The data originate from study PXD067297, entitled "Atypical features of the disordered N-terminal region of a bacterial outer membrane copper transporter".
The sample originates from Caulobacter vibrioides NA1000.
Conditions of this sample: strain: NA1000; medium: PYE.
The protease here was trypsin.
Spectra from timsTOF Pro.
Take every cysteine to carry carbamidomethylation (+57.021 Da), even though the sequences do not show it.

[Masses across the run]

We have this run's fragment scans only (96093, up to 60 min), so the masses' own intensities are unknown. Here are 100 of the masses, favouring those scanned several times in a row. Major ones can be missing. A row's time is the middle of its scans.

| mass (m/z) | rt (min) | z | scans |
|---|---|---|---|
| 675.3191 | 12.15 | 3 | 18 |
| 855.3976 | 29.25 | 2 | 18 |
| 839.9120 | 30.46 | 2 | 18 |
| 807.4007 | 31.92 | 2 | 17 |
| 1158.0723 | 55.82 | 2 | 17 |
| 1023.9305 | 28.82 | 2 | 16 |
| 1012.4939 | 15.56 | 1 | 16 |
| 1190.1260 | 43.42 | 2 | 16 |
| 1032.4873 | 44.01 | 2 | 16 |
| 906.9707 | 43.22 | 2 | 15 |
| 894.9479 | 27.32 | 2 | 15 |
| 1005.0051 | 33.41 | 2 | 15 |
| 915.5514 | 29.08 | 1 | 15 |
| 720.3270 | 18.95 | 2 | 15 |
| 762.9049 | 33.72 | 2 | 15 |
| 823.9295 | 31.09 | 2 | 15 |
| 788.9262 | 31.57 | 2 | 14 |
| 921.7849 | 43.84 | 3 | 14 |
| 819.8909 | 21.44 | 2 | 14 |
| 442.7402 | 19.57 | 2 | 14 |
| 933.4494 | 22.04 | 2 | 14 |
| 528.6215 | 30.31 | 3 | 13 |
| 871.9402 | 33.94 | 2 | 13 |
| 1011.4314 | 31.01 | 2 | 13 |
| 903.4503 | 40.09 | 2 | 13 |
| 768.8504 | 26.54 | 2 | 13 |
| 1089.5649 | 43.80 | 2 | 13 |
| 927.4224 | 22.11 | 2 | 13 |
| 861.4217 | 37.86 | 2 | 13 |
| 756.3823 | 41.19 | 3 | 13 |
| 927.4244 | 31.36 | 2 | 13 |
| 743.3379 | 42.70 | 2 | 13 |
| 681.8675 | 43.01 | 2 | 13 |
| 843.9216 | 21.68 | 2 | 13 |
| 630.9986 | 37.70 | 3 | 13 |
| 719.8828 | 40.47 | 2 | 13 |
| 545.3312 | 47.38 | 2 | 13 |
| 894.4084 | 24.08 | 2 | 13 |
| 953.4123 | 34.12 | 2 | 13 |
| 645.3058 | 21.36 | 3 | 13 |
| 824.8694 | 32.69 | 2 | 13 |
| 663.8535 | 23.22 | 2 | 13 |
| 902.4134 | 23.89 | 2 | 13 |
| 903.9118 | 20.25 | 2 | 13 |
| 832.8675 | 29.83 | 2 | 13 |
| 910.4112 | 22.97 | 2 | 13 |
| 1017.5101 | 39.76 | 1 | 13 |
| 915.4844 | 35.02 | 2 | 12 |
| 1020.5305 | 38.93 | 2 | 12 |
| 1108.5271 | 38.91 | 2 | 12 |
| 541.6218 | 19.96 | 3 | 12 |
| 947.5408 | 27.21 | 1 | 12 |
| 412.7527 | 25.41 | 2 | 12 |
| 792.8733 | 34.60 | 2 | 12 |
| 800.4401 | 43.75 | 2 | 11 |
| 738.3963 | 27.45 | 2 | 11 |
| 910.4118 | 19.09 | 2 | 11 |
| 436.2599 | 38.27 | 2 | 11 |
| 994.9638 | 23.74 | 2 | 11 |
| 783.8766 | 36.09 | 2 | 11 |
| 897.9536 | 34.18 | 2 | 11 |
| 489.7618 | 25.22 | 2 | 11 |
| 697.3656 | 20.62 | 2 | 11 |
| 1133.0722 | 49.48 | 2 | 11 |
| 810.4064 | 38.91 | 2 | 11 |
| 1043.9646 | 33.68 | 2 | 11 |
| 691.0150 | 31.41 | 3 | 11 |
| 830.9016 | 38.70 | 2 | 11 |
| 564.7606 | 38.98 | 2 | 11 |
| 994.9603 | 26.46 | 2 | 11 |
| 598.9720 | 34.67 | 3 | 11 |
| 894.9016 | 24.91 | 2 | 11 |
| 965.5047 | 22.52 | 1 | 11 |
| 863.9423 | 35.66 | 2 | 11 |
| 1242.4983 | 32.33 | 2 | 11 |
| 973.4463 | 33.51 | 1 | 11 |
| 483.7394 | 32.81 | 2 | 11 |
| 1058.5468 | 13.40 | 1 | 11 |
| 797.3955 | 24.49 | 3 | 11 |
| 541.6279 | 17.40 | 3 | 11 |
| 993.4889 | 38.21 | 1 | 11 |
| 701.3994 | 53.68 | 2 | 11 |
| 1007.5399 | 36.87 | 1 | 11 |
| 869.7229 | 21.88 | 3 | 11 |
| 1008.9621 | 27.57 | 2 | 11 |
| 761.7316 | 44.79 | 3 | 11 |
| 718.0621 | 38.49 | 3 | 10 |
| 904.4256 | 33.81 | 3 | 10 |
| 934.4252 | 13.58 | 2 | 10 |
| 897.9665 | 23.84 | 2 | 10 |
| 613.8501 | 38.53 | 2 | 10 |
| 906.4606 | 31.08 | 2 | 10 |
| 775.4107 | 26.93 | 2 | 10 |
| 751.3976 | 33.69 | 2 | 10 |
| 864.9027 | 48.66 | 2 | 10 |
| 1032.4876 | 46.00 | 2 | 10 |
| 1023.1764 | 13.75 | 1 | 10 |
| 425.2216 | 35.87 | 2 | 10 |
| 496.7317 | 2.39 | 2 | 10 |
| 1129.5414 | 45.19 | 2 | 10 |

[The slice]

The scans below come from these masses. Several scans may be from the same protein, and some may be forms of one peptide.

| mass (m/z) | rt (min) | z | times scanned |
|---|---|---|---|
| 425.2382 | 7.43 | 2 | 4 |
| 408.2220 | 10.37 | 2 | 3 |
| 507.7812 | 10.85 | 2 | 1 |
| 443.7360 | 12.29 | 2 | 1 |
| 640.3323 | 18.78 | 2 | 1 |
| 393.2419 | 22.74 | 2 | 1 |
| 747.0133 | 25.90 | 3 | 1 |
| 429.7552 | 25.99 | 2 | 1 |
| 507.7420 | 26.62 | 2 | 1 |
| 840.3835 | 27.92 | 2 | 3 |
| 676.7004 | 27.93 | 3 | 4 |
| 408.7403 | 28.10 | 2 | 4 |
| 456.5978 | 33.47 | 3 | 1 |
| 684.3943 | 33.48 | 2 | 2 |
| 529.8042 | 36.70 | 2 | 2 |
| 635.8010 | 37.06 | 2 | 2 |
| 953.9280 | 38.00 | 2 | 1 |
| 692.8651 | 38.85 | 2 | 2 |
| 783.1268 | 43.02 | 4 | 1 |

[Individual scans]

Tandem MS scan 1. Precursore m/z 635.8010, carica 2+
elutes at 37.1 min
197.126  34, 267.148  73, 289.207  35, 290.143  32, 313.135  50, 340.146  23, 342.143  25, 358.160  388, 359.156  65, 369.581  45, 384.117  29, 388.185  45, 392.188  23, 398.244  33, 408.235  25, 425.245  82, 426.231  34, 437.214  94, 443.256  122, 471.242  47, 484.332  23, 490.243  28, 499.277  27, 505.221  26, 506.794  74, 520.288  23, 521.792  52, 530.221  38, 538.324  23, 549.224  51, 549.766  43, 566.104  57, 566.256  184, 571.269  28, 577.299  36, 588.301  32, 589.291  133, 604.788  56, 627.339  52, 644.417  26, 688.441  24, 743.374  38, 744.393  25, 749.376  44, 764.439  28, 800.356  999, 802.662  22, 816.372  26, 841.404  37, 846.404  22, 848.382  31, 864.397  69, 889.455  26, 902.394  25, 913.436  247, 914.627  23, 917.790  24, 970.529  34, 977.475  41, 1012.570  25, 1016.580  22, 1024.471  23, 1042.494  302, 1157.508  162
First choice: LDELYAEFDR
ID confidence: confident
Interpreted peaks: 290.14 -> y2 +DR, 437.21 -> y3 +F, 566.26 -> y4 +E, 800.36 -> y6 +YA, 913.44 -> y7 +L, 1157.51 -> y9 +DE, 358.16 -> b3 +LDE, 471.24 -> b4 +L, 549.22 -> y4-NH3, 1024.47 -> y8-H2O, 340.15 -> b3-H2O, 816.37 -> b7-H2O

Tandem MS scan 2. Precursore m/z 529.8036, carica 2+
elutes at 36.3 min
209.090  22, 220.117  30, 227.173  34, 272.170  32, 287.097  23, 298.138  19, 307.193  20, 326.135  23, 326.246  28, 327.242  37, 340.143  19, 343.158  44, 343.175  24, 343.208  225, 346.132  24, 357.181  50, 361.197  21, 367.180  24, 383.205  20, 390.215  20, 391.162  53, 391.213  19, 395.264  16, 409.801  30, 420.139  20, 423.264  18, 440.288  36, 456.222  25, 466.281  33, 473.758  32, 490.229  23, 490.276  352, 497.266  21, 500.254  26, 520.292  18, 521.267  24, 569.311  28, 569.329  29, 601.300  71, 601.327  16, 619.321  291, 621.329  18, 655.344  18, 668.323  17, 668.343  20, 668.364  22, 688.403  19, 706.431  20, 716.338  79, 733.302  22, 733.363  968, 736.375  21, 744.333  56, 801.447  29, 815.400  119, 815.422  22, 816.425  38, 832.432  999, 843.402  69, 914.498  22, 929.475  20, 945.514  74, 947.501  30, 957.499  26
First choice: LLVNEFAPR
ID confidence: confident
Interpreted peaks: 272.17 -> y2 +PR, 343.21 -> y3 +A, 490.28 -> y4 +F, 619.32 -> y5 +E, 733.36 -> y6 +N, 367.18 -> y6(2+), 832.43 -> y7 +V, 945.51 -> y8 +L, 227.17 -> b2 +LL, 326.25 -> b3 +V, 440.29 -> b4 +N, 569.33 -> b5 +E, 601.30 -> y5-H2O, 716.34 -> y6-NH3, 815.40 -> y7-NH3, 423.26 -> b4-NH3, 343.16 -> internal-VNE, 391.16 -> internal-NEF, 490.23 -> internal-VNEF

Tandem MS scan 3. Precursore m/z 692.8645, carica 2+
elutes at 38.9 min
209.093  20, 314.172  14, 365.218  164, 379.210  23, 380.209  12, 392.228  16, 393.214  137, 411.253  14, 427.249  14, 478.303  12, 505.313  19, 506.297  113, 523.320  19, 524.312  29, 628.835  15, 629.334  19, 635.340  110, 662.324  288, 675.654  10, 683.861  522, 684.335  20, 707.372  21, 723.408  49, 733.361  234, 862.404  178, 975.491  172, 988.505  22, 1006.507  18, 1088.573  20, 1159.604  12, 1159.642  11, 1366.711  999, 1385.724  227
First choice: QPAILEAPADFGR
ID confidence: confident
Interpreted peaks: 379.21 -> y3 +FGR, 662.32 -> y6 +PAD, 733.36 -> y7 +A, 862.40 -> y8 +E, 975.49 -> y9 +L, 1088.57 -> y10 +I, 1159.60 -> y11 +A, 628.84 -> y12(2+) +P, 523.32 -> b5, 723.41 -> b7 +EA, 1006.51 -> b10 +PAD, 209.09 -> b2-NH3, 392.23 -> b4-H2O, 393.21 -> b4-NH3, 505.31 -> b5-H2O, 506.30 -> b5-NH3, 635.34 -> b6-NH3, 988.51 -> b10-H2O, 683.86 -> precursor-H2O(2+), 314.17 -> internal-LEA, 629.33 -> y12(2+)+i

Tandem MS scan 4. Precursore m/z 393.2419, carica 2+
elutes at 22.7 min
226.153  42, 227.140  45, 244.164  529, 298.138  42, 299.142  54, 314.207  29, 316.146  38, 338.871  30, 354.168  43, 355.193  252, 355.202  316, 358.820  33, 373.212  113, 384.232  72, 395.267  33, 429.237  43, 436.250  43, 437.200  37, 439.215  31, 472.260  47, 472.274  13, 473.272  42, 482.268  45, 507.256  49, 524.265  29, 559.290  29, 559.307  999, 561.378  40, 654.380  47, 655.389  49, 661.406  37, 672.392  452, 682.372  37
First choice: LLSVEPK
ID confidence: confident
Interpreted peaks: 244.16 -> y2 +PK, 373.21 -> y3 +E, 472.27 -> y4 +V, 559.31 -> y5 +S, 672.39 -> y6 +L, 314.21 -> b3 +LLS, 226.15 -> y2-H2O, 227.14 -> y2-NH3, 355.19 -> y3-H2O, 654.38 -> y6-H2O, 395.27 -> b4-H2O, 384.23 -> precursor-H2O(2+)

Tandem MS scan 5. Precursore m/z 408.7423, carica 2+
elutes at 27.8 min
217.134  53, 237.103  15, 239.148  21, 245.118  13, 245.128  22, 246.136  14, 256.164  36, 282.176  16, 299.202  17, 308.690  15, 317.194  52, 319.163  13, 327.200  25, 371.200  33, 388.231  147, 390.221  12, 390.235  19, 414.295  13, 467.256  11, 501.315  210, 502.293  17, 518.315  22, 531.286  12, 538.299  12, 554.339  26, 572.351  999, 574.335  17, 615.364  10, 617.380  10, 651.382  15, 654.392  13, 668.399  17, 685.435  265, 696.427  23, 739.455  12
First choice: MLALAAAR
ID confidence: confident
Interpreted peaks: 317.19 -> y3 +AAR, 388.23 -> y4 +A, 501.32 -> y5 +L, 572.35 -> y6 +A, 685.44 -> y7 +L, 371.20 -> y4-NH3, 217.13 -> a2, 256.16 -> internal-ALA

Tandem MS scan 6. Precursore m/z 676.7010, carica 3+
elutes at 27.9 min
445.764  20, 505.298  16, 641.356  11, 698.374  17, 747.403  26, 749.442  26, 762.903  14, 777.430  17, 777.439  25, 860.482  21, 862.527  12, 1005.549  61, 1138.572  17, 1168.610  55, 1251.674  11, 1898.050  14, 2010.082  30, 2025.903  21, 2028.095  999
First choice: LATRPTHLDYLNQSTGLK
ID confidence: probable
Interpreted peaks: 505.30 -> y5, 747.40 -> y7 +NQ, 860.48 -> y8 +L, 1138.57 -> y10 +DY, 1251.67 -> y11 +L, 777.44 -> b7, 445.76 -> b8(2+) +L, 1005.55 -> b9 +D, 1168.61 -> b10 +Y, 641.36 -> b11(2+) +L, 698.37 -> b12(2+) +N, 749.44 -> a7, 2028.10 -> precursor

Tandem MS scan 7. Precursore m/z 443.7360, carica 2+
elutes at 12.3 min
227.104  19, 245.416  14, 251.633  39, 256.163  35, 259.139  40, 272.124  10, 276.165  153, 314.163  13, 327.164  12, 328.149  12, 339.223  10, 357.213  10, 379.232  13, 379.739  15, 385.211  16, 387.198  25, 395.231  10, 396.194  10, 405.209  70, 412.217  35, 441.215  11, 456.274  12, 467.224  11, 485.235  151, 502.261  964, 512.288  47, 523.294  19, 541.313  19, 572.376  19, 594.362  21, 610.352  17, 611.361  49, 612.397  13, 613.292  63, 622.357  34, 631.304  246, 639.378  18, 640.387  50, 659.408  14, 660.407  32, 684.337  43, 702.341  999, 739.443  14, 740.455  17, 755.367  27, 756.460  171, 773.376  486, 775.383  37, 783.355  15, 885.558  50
First choice: LAAEPETR
ID confidence: confident
Interpreted peaks: 276.17 -> y2 +TR, 405.21 -> y3 +E, 502.26 -> y4 +P, 251.63 -> y4(2+), 631.30 -> y5 +E, 702.34 -> y6 +A, 773.38 -> y7 +A, 387.20 -> y7(2+), 256.16 -> b3 +LAA, 385.21 -> b4 +E, 259.14 -> y2-NH3, 485.24 -> y4-NH3, 613.29 -> y5-H2O, 684.34 -> y6-H2O, 755.37 -> y7-H2O, 357.21 -> a4, 227.10 -> internal-EP, 272.12 -> internal-AAE, 328.15 -> internal-PET
Likely interfering peptide: KPSVQVVK, 2+, precursor 442.78. Ions: 572.38 -> y5, 639.38 -> b6, 659.41 -> y6, 756.46 -> y7

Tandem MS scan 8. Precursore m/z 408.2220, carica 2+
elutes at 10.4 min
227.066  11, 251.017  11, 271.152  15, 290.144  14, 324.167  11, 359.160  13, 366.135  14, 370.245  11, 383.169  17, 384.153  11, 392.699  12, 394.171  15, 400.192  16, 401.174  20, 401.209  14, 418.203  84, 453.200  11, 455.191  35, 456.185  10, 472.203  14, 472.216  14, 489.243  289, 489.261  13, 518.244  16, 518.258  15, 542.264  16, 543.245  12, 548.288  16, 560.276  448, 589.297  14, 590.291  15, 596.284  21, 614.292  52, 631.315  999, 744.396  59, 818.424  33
First choice: ALAAAQDR
ID confidence: confident
Interpreted peaks: 290.14 -> y2 +DR, 418.20 -> y3 +Q, 489.24 -> y4 +A, 560.28 -> y5 +A, 631.32 -> y6 +A, 744.40 -> y7 +L, 400.19 -> y3-H2O, 401.17 -> y3-NH3, 472.22 -> y4-NH3, 542.26 -> y5-H2O, 543.25 -> y5-NH3, 614.29 -> y6-NH3

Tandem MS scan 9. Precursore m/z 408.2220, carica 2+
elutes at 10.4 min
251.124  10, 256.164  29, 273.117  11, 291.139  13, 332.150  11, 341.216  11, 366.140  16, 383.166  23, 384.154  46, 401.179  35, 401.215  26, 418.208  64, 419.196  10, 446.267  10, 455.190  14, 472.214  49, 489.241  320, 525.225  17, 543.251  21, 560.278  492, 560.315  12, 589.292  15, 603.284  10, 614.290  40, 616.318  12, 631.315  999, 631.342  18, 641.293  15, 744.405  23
Same precursor as scan 8 and at about the same time. The peaks in common include that scan's y3, y4, y5, y6 and y7.
First choice: ALAAAQDR
ID confidence: confident
Interpreted peaks: 418.21 -> y3 +QDR, 489.24 -> y4 +A, 560.28 -> y5 +A, 631.32 -> y6 +A, 744.41 -> y7 +L, 256.16 -> b3 +ALA, 273.12 -> y2-NH3, 401.18 -> y3-NH3, 472.21 -> y4-NH3, 543.25 -> y5-NH3, 614.29 -> y6-NH3

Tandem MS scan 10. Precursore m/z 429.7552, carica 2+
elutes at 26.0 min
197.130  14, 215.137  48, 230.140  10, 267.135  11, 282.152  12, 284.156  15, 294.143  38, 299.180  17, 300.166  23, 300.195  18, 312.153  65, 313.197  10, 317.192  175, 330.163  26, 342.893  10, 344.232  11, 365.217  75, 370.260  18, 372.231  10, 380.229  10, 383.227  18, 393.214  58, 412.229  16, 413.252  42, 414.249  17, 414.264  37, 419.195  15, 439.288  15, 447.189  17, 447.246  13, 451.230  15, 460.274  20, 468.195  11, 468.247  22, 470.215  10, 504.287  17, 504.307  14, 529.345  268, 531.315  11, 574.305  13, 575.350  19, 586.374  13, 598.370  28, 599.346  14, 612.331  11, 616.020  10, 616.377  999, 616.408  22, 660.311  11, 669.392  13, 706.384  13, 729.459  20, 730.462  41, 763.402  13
First choice: ELSVIAAR
ID confidence: confident
Interpreted peaks: 317.19 -> y3 +AAR, 529.35 -> y5 +VI, 616.38 -> y6 +S, 729.46 -> y7 +L, 330.16 -> b3 +ELS, 299.18 -> y3-H2O, 300.17 -> y3-NH3, 413.25 -> y4-NH3, 598.37 -> y6-H2O, 599.35 -> y6-NH3, 312.15 -> b3-H2O, 215.14 -> a2

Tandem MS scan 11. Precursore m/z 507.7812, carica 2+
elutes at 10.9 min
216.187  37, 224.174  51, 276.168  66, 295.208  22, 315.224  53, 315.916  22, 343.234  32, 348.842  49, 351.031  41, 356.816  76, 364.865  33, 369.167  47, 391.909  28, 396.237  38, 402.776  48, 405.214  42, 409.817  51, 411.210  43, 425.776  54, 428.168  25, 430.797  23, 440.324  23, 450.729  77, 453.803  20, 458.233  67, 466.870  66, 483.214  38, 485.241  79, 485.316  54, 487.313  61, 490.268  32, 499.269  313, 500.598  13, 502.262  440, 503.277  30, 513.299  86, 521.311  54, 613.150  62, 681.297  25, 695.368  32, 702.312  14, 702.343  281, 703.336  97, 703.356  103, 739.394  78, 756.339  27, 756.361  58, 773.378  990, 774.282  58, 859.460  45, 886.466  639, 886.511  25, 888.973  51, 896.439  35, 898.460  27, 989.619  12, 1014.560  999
Against scan 7, the neutral mass is about 128.09 Da heavier. Shared peaks include scan 7's y2, y3, y4, y6 and y7. Moved by the same mass: scan 7's b4 to 513.30 (b5 here).
First choice: KLAAEPETR
ID confidence: confident
Interpreted peaks: 276.17 -> y2 +TR, 405.21 -> y3 +E, 502.26 -> y4 +P, 702.34 -> y6 +AE, 773.38 -> y7 +A, 886.47 -> y8 +L, 513.30 -> b5, 739.39 -> b7 +PE, 485.24 -> y4-NH3, 756.36 -> y7-NH3, 224.17 -> b2-H2O, 295.21 -> b3-H2O, 499.27 -> precursor-NH3(2+), 1014.56 -> precursor

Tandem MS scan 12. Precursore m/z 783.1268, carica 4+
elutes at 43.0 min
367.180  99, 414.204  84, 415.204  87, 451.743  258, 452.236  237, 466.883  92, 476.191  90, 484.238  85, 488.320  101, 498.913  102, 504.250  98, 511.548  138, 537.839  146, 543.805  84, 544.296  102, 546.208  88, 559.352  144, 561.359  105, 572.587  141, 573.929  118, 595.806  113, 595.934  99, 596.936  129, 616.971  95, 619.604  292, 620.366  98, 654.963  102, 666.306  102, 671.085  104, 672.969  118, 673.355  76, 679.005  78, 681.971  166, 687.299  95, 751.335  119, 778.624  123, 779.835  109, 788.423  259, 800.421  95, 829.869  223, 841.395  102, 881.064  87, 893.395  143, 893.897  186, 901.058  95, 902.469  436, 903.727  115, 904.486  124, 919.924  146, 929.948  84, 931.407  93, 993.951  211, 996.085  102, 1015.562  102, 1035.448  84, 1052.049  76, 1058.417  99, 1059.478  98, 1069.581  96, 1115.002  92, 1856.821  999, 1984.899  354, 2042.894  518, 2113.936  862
First choice: unassigned
Part of the spectrum fits: YEDHDAYGAHTLGQVGAAWALNDNATVLR, 4+, precursor 782.87. Ions: 488.32 -> y4, 788.42 -> y7, 902.47 -> y8, 1856.82 -> b18, 2042.89 -> b19, 2113.94 -> b20

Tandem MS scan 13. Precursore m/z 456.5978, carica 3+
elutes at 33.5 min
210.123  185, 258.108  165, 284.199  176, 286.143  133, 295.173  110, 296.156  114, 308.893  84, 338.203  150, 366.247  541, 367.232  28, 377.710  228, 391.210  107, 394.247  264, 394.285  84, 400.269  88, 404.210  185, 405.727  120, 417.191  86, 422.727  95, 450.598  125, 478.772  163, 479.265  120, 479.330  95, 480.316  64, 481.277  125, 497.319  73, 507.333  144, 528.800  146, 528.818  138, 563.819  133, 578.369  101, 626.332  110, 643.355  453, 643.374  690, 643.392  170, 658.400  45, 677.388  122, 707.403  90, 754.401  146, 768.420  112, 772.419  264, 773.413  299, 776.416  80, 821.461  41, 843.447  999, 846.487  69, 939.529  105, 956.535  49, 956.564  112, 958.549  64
First choice: QIAVIAEGWKPR
ID confidence: confident
Interpreted peaks: 400.27 -> y3 +KPR, 643.37 -> y5 +GW, 772.42 -> y6 +E, 843.45 -> y7 +A, 956.54 -> y8 +I, 478.77 -> y8(2+), 563.82 -> y10(2+) +AV, 626.33 -> y5-NH3, 754.40 -> y6-H2O, 377.71 -> y6-H2O(2+), 939.53 -> y8-NH3, 295.17 -> b3-H2O, 296.16 -> b3-NH3, 394.25 -> b4-H2O, 507.33 -> b5-H2O, 578.37 -> b6-H2O, 707.40 -> b7-H2O, 450.60 -> precursor-H2O(3+), 258.11 -> internal-AEG, 284.20 -> internal-IAV

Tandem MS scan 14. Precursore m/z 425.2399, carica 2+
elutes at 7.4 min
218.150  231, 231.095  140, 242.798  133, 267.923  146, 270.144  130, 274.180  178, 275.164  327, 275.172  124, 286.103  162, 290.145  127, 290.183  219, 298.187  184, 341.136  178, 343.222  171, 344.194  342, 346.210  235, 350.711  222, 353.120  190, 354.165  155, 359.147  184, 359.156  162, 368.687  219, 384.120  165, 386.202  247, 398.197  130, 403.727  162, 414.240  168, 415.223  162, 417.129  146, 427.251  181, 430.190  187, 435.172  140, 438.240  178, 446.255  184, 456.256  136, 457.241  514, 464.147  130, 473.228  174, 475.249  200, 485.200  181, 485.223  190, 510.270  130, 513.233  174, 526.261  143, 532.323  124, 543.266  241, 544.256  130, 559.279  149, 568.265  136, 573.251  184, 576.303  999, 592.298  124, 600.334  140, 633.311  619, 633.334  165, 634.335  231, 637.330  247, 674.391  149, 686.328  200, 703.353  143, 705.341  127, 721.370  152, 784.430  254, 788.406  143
First choice: no reliable match

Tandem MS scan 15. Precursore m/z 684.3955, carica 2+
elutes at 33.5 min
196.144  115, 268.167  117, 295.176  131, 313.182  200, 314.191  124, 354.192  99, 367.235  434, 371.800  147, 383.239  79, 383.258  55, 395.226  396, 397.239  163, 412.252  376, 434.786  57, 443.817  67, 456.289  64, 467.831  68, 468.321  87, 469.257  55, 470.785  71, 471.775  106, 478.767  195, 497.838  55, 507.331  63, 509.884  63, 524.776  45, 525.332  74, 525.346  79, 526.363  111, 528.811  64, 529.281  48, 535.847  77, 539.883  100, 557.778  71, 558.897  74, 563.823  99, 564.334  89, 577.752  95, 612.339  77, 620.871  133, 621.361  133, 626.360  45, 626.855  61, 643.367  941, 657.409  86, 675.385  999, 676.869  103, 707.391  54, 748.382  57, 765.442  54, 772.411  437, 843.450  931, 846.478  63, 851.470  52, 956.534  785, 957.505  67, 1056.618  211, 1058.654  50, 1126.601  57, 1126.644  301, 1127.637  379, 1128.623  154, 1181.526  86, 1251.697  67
Same neutral mass as scan 13, at another charge and at about the same time. The peaks in common include scan 13's y5, y6, y7, y8, y8(2+) and y10(2+).
First choice: QIAVIAEGWKPR
ID confidence: confident
Interpreted peaks: 643.37 -> y5, 772.41 -> y6 +E, 843.45 -> y7 +A, 956.53 -> y8 +I, 478.77 -> y8(2+), 1126.64 -> y10 +AV, 563.82 -> y10(2+), 313.18 -> b3 +QIA, 412.25 -> b4 +V, 525.35 -> b5 +I, 383.24 -> y3-NH3, 295.18 -> b3-H2O, 395.23 -> b4-NH3, 507.33 -> b5-H2O, 675.39 -> precursor-H2O(2+), 469.26 -> internal-GWKP

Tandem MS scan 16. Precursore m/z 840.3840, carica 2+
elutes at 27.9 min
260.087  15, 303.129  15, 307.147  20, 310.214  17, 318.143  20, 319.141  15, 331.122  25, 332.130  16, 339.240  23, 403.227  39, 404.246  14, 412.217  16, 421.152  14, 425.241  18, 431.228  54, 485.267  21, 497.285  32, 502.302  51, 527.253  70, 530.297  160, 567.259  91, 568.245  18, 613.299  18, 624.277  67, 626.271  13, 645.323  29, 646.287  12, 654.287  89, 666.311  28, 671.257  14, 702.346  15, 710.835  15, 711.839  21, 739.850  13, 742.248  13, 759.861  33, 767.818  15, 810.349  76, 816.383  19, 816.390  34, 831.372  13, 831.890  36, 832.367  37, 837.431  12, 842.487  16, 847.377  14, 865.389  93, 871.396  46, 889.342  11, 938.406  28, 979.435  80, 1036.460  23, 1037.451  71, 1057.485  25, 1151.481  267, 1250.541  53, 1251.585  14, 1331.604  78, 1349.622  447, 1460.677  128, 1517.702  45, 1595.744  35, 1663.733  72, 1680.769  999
First choice: DSGAPVNTQWGYDNR
ID confidence: probable
Interpreted peaks: 567.26 -> y4, 624.28 -> y5 +G, 810.35 -> y6 +W, 938.41 -> y7 +Q, 1349.62 -> y11, 710.84 -> y12(2+) +A, 260.09 -> b3 +DSG, 331.12 -> b4 +A, 527.25 -> b6 +PV, 568.25 -> y9-H2O(2+), 1331.60 -> y11-H2O, 666.31 -> y11-H2O(2+), 1460.68 -> y13-NH3, 303.13 -> a4, 831.37 -> precursor-H2O(2+), 412.22 -> internal-PVNT

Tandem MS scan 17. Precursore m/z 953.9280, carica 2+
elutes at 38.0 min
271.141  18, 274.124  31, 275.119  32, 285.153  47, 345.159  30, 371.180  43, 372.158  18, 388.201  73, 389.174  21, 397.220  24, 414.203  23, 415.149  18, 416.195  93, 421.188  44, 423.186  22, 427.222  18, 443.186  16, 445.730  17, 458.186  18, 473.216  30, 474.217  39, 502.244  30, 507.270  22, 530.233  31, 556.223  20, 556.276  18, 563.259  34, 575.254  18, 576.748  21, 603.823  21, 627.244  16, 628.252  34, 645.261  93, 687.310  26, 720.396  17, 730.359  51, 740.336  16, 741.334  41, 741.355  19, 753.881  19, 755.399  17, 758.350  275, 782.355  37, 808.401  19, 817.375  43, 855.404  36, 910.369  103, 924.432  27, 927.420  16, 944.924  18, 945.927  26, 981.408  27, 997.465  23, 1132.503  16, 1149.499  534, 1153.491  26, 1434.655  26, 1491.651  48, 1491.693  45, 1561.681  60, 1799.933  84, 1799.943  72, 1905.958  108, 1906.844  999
First choice: MAAAAGGDLPAAEMSAAMDR
ID confidence: confident
Interpreted peaks: 421.19 -> y3 +MDR, 563.26 -> y5 +AA, 910.37 -> y8 +EMS, 981.41 -> y9 +A, 1149.50 -> y11 +PA, 575.25 -> y11(2+), 1434.66 -> y14 +GDL, 1491.65 -> y15 +G, 817.38 -> y17(2+) +AA, 274.12 -> b3 +MAA, 345.16 -> b4 +A, 416.20 -> b5 +A, 473.22 -> b6 +G, 530.23 -> b7 +G, 645.26 -> b8 +D, 758.35 -> b9 +L, 855.40 -> b10 +P, 997.47 -> b12 +AA, 474.22 -> y4-H2O, 627.24 -> b8-H2O, 740.34 -> b9-H2O, 388.20 -> a5, 502.24 -> a7, 944.92 -> precursor-H2O(2+), 1906.84 -> precursor, 271.14 -> internal-AAAG, 285.15 -> internal-AAAA

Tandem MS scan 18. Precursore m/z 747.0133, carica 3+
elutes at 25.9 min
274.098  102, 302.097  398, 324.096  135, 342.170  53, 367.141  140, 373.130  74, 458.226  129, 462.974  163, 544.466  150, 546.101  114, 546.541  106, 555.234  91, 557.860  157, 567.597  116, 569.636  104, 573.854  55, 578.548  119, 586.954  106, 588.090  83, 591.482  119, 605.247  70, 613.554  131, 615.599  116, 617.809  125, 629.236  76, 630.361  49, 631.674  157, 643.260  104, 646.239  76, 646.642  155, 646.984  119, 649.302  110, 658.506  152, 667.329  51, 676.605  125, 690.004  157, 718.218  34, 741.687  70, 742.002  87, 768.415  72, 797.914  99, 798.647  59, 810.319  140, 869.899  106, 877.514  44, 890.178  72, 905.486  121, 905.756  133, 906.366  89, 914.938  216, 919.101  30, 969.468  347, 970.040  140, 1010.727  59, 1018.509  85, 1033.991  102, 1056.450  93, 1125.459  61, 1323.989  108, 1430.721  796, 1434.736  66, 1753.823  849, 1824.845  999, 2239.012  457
First choice: DGEIACYPVSENHHEGGVLR
ID confidence: confident
Interpreted peaks: 630.36 -> y6, 1018.51 -> y9 +NHH, 617.81 -> y11(2+) +SE, 667.33 -> y12(2+) +V, 1430.72 -> y13 +P, 1753.82 -> y15 +CY, 1824.85 -> y16 +A, 969.47 -> y17(2+) +I, 1033.99 -> y18(2+) +E, 302.10 -> b3 +DGE, 646.24 -> b6 +IAC, 906.37 -> b8 +YP, 274.10 -> a3, 2239.01 -> precursor

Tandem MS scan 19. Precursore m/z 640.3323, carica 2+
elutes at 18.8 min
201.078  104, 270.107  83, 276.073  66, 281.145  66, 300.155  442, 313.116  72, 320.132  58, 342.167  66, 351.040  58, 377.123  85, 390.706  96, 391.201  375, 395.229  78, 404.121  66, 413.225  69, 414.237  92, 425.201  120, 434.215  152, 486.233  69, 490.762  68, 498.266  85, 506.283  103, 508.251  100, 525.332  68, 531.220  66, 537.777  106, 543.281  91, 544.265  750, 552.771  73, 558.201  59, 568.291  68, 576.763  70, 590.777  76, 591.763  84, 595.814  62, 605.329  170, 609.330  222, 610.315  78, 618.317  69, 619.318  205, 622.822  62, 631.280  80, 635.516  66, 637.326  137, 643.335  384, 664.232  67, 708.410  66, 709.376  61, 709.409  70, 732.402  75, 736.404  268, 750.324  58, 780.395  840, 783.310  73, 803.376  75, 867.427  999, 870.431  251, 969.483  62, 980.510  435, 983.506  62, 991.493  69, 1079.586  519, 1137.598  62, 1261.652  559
First choice: AEVLSHVMTHR
ID confidence: confident
Interpreted peaks: 413.23 -> y3 +THR, 544.27 -> y4 +M, 643.34 -> y5 +V, 780.40 -> y6 +H, 390.71 -> y6(2+), 980.51 -> y8 +LS, 490.76 -> y8(2+), 1079.59 -> y9 +V, 300.16 -> b3 +AEV, 637.33 -> b6 +LSH, 736.40 -> b7 +V, 867.43 -> b8 +M, 434.22 -> b8(2+), 595.81 -> y10-H2O(2+), 395.23 -> b4-H2O, 619.32 -> b6-H2O

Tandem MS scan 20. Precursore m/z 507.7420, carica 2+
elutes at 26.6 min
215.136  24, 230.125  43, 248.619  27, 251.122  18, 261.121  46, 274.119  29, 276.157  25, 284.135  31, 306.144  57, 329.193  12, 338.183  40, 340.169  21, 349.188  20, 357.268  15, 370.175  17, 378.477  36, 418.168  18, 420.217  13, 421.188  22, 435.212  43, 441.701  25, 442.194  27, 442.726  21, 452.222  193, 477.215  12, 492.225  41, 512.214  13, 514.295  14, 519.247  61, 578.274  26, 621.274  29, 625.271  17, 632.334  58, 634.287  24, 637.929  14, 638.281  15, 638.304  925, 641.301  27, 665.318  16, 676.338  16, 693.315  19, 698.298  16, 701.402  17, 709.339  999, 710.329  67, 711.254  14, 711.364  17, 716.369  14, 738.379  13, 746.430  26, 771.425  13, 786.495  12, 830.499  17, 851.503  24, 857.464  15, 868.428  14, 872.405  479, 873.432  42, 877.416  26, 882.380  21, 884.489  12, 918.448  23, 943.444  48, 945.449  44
First choice: AAYAWNYR
ID confidence: confident
Interpreted peaks: 338.18 -> y2 +YR, 452.22 -> y3 +N, 638.30 -> y4 +W, 709.34 -> y5 +A, 872.41 -> y6 +Y, 943.44 -> y7 +A, 306.14 -> b3 +AAY, 621.27 -> y4-NH3, 421.19 -> internal-YAW, 492.23 -> internal-AYAW

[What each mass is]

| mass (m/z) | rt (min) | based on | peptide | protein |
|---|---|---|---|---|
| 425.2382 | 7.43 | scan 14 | no label | - |
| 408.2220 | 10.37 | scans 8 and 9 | ALAAAQDR | purK |
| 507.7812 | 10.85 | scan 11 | KLAAEPETR | purK |
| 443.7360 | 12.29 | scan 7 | LAAEPETR | purK |
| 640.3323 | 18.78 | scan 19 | AEVLSHVMTHR | TetR family transcriptional regulator (A0A0H3C5I9) |
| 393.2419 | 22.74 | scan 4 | LLSVEPK | Nodulation protein N (A0A0H3C8C7) |
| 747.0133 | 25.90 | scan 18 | DGEIACYPVSENHHEGGVLR | purK |
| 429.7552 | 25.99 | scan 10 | ELSVIAAR | purK |
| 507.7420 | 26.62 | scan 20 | AAYAWNYR | TetR family transcriptional regulator (A0A0H3C5I9) |
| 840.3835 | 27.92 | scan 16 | DSGAPVNTQWGYDNR | glnA2 |
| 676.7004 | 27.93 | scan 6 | LATRPTHLDYLNQSTGLK | YciI-like protein (A0A0H3C3P4) |
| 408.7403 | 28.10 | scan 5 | MLALAAAR | purK |
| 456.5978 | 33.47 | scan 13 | QIAVIAEGWKPR | TetR family transcriptional regulator (A0A0H3C5I9) |
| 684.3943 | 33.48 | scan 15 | QIAVIAEGWKPR | TetR family transcriptional regulator (A0A0H3C5I9) |
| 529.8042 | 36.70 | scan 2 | LLVNEFAPR | purK |
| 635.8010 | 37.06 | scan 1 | LDELYAEFDR | TetR family transcriptional regulator (A0A0H3C5I9) |
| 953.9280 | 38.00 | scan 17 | MAAAAGGDLPAAEMSAAMDR | TetR family transcriptional regulator (A0A0H3C5I9) |
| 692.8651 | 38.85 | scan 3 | QPAILEAPADFGR | purK |
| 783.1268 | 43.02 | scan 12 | no label | - |

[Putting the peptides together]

- Scans 1, 13, 15, 17, 19 and 20: 5 peptides of TetR family transcriptional regulator (CCNA_00770, A0A0H3C5I9). These scans cover residues 55-75 and 163-202 of its 202 residues.
- Scans 2, 3, 5, 7, 8, 9, 10, 11 and 18: 8 peptides of N5-carboxyaminoimidazole ribonucleotide synthase (purK, A0A0H3CBG8). These scans cover residues 23-30, 102-109, 179-199, 202-221, 266-274 and 327-335 of its 361 residues.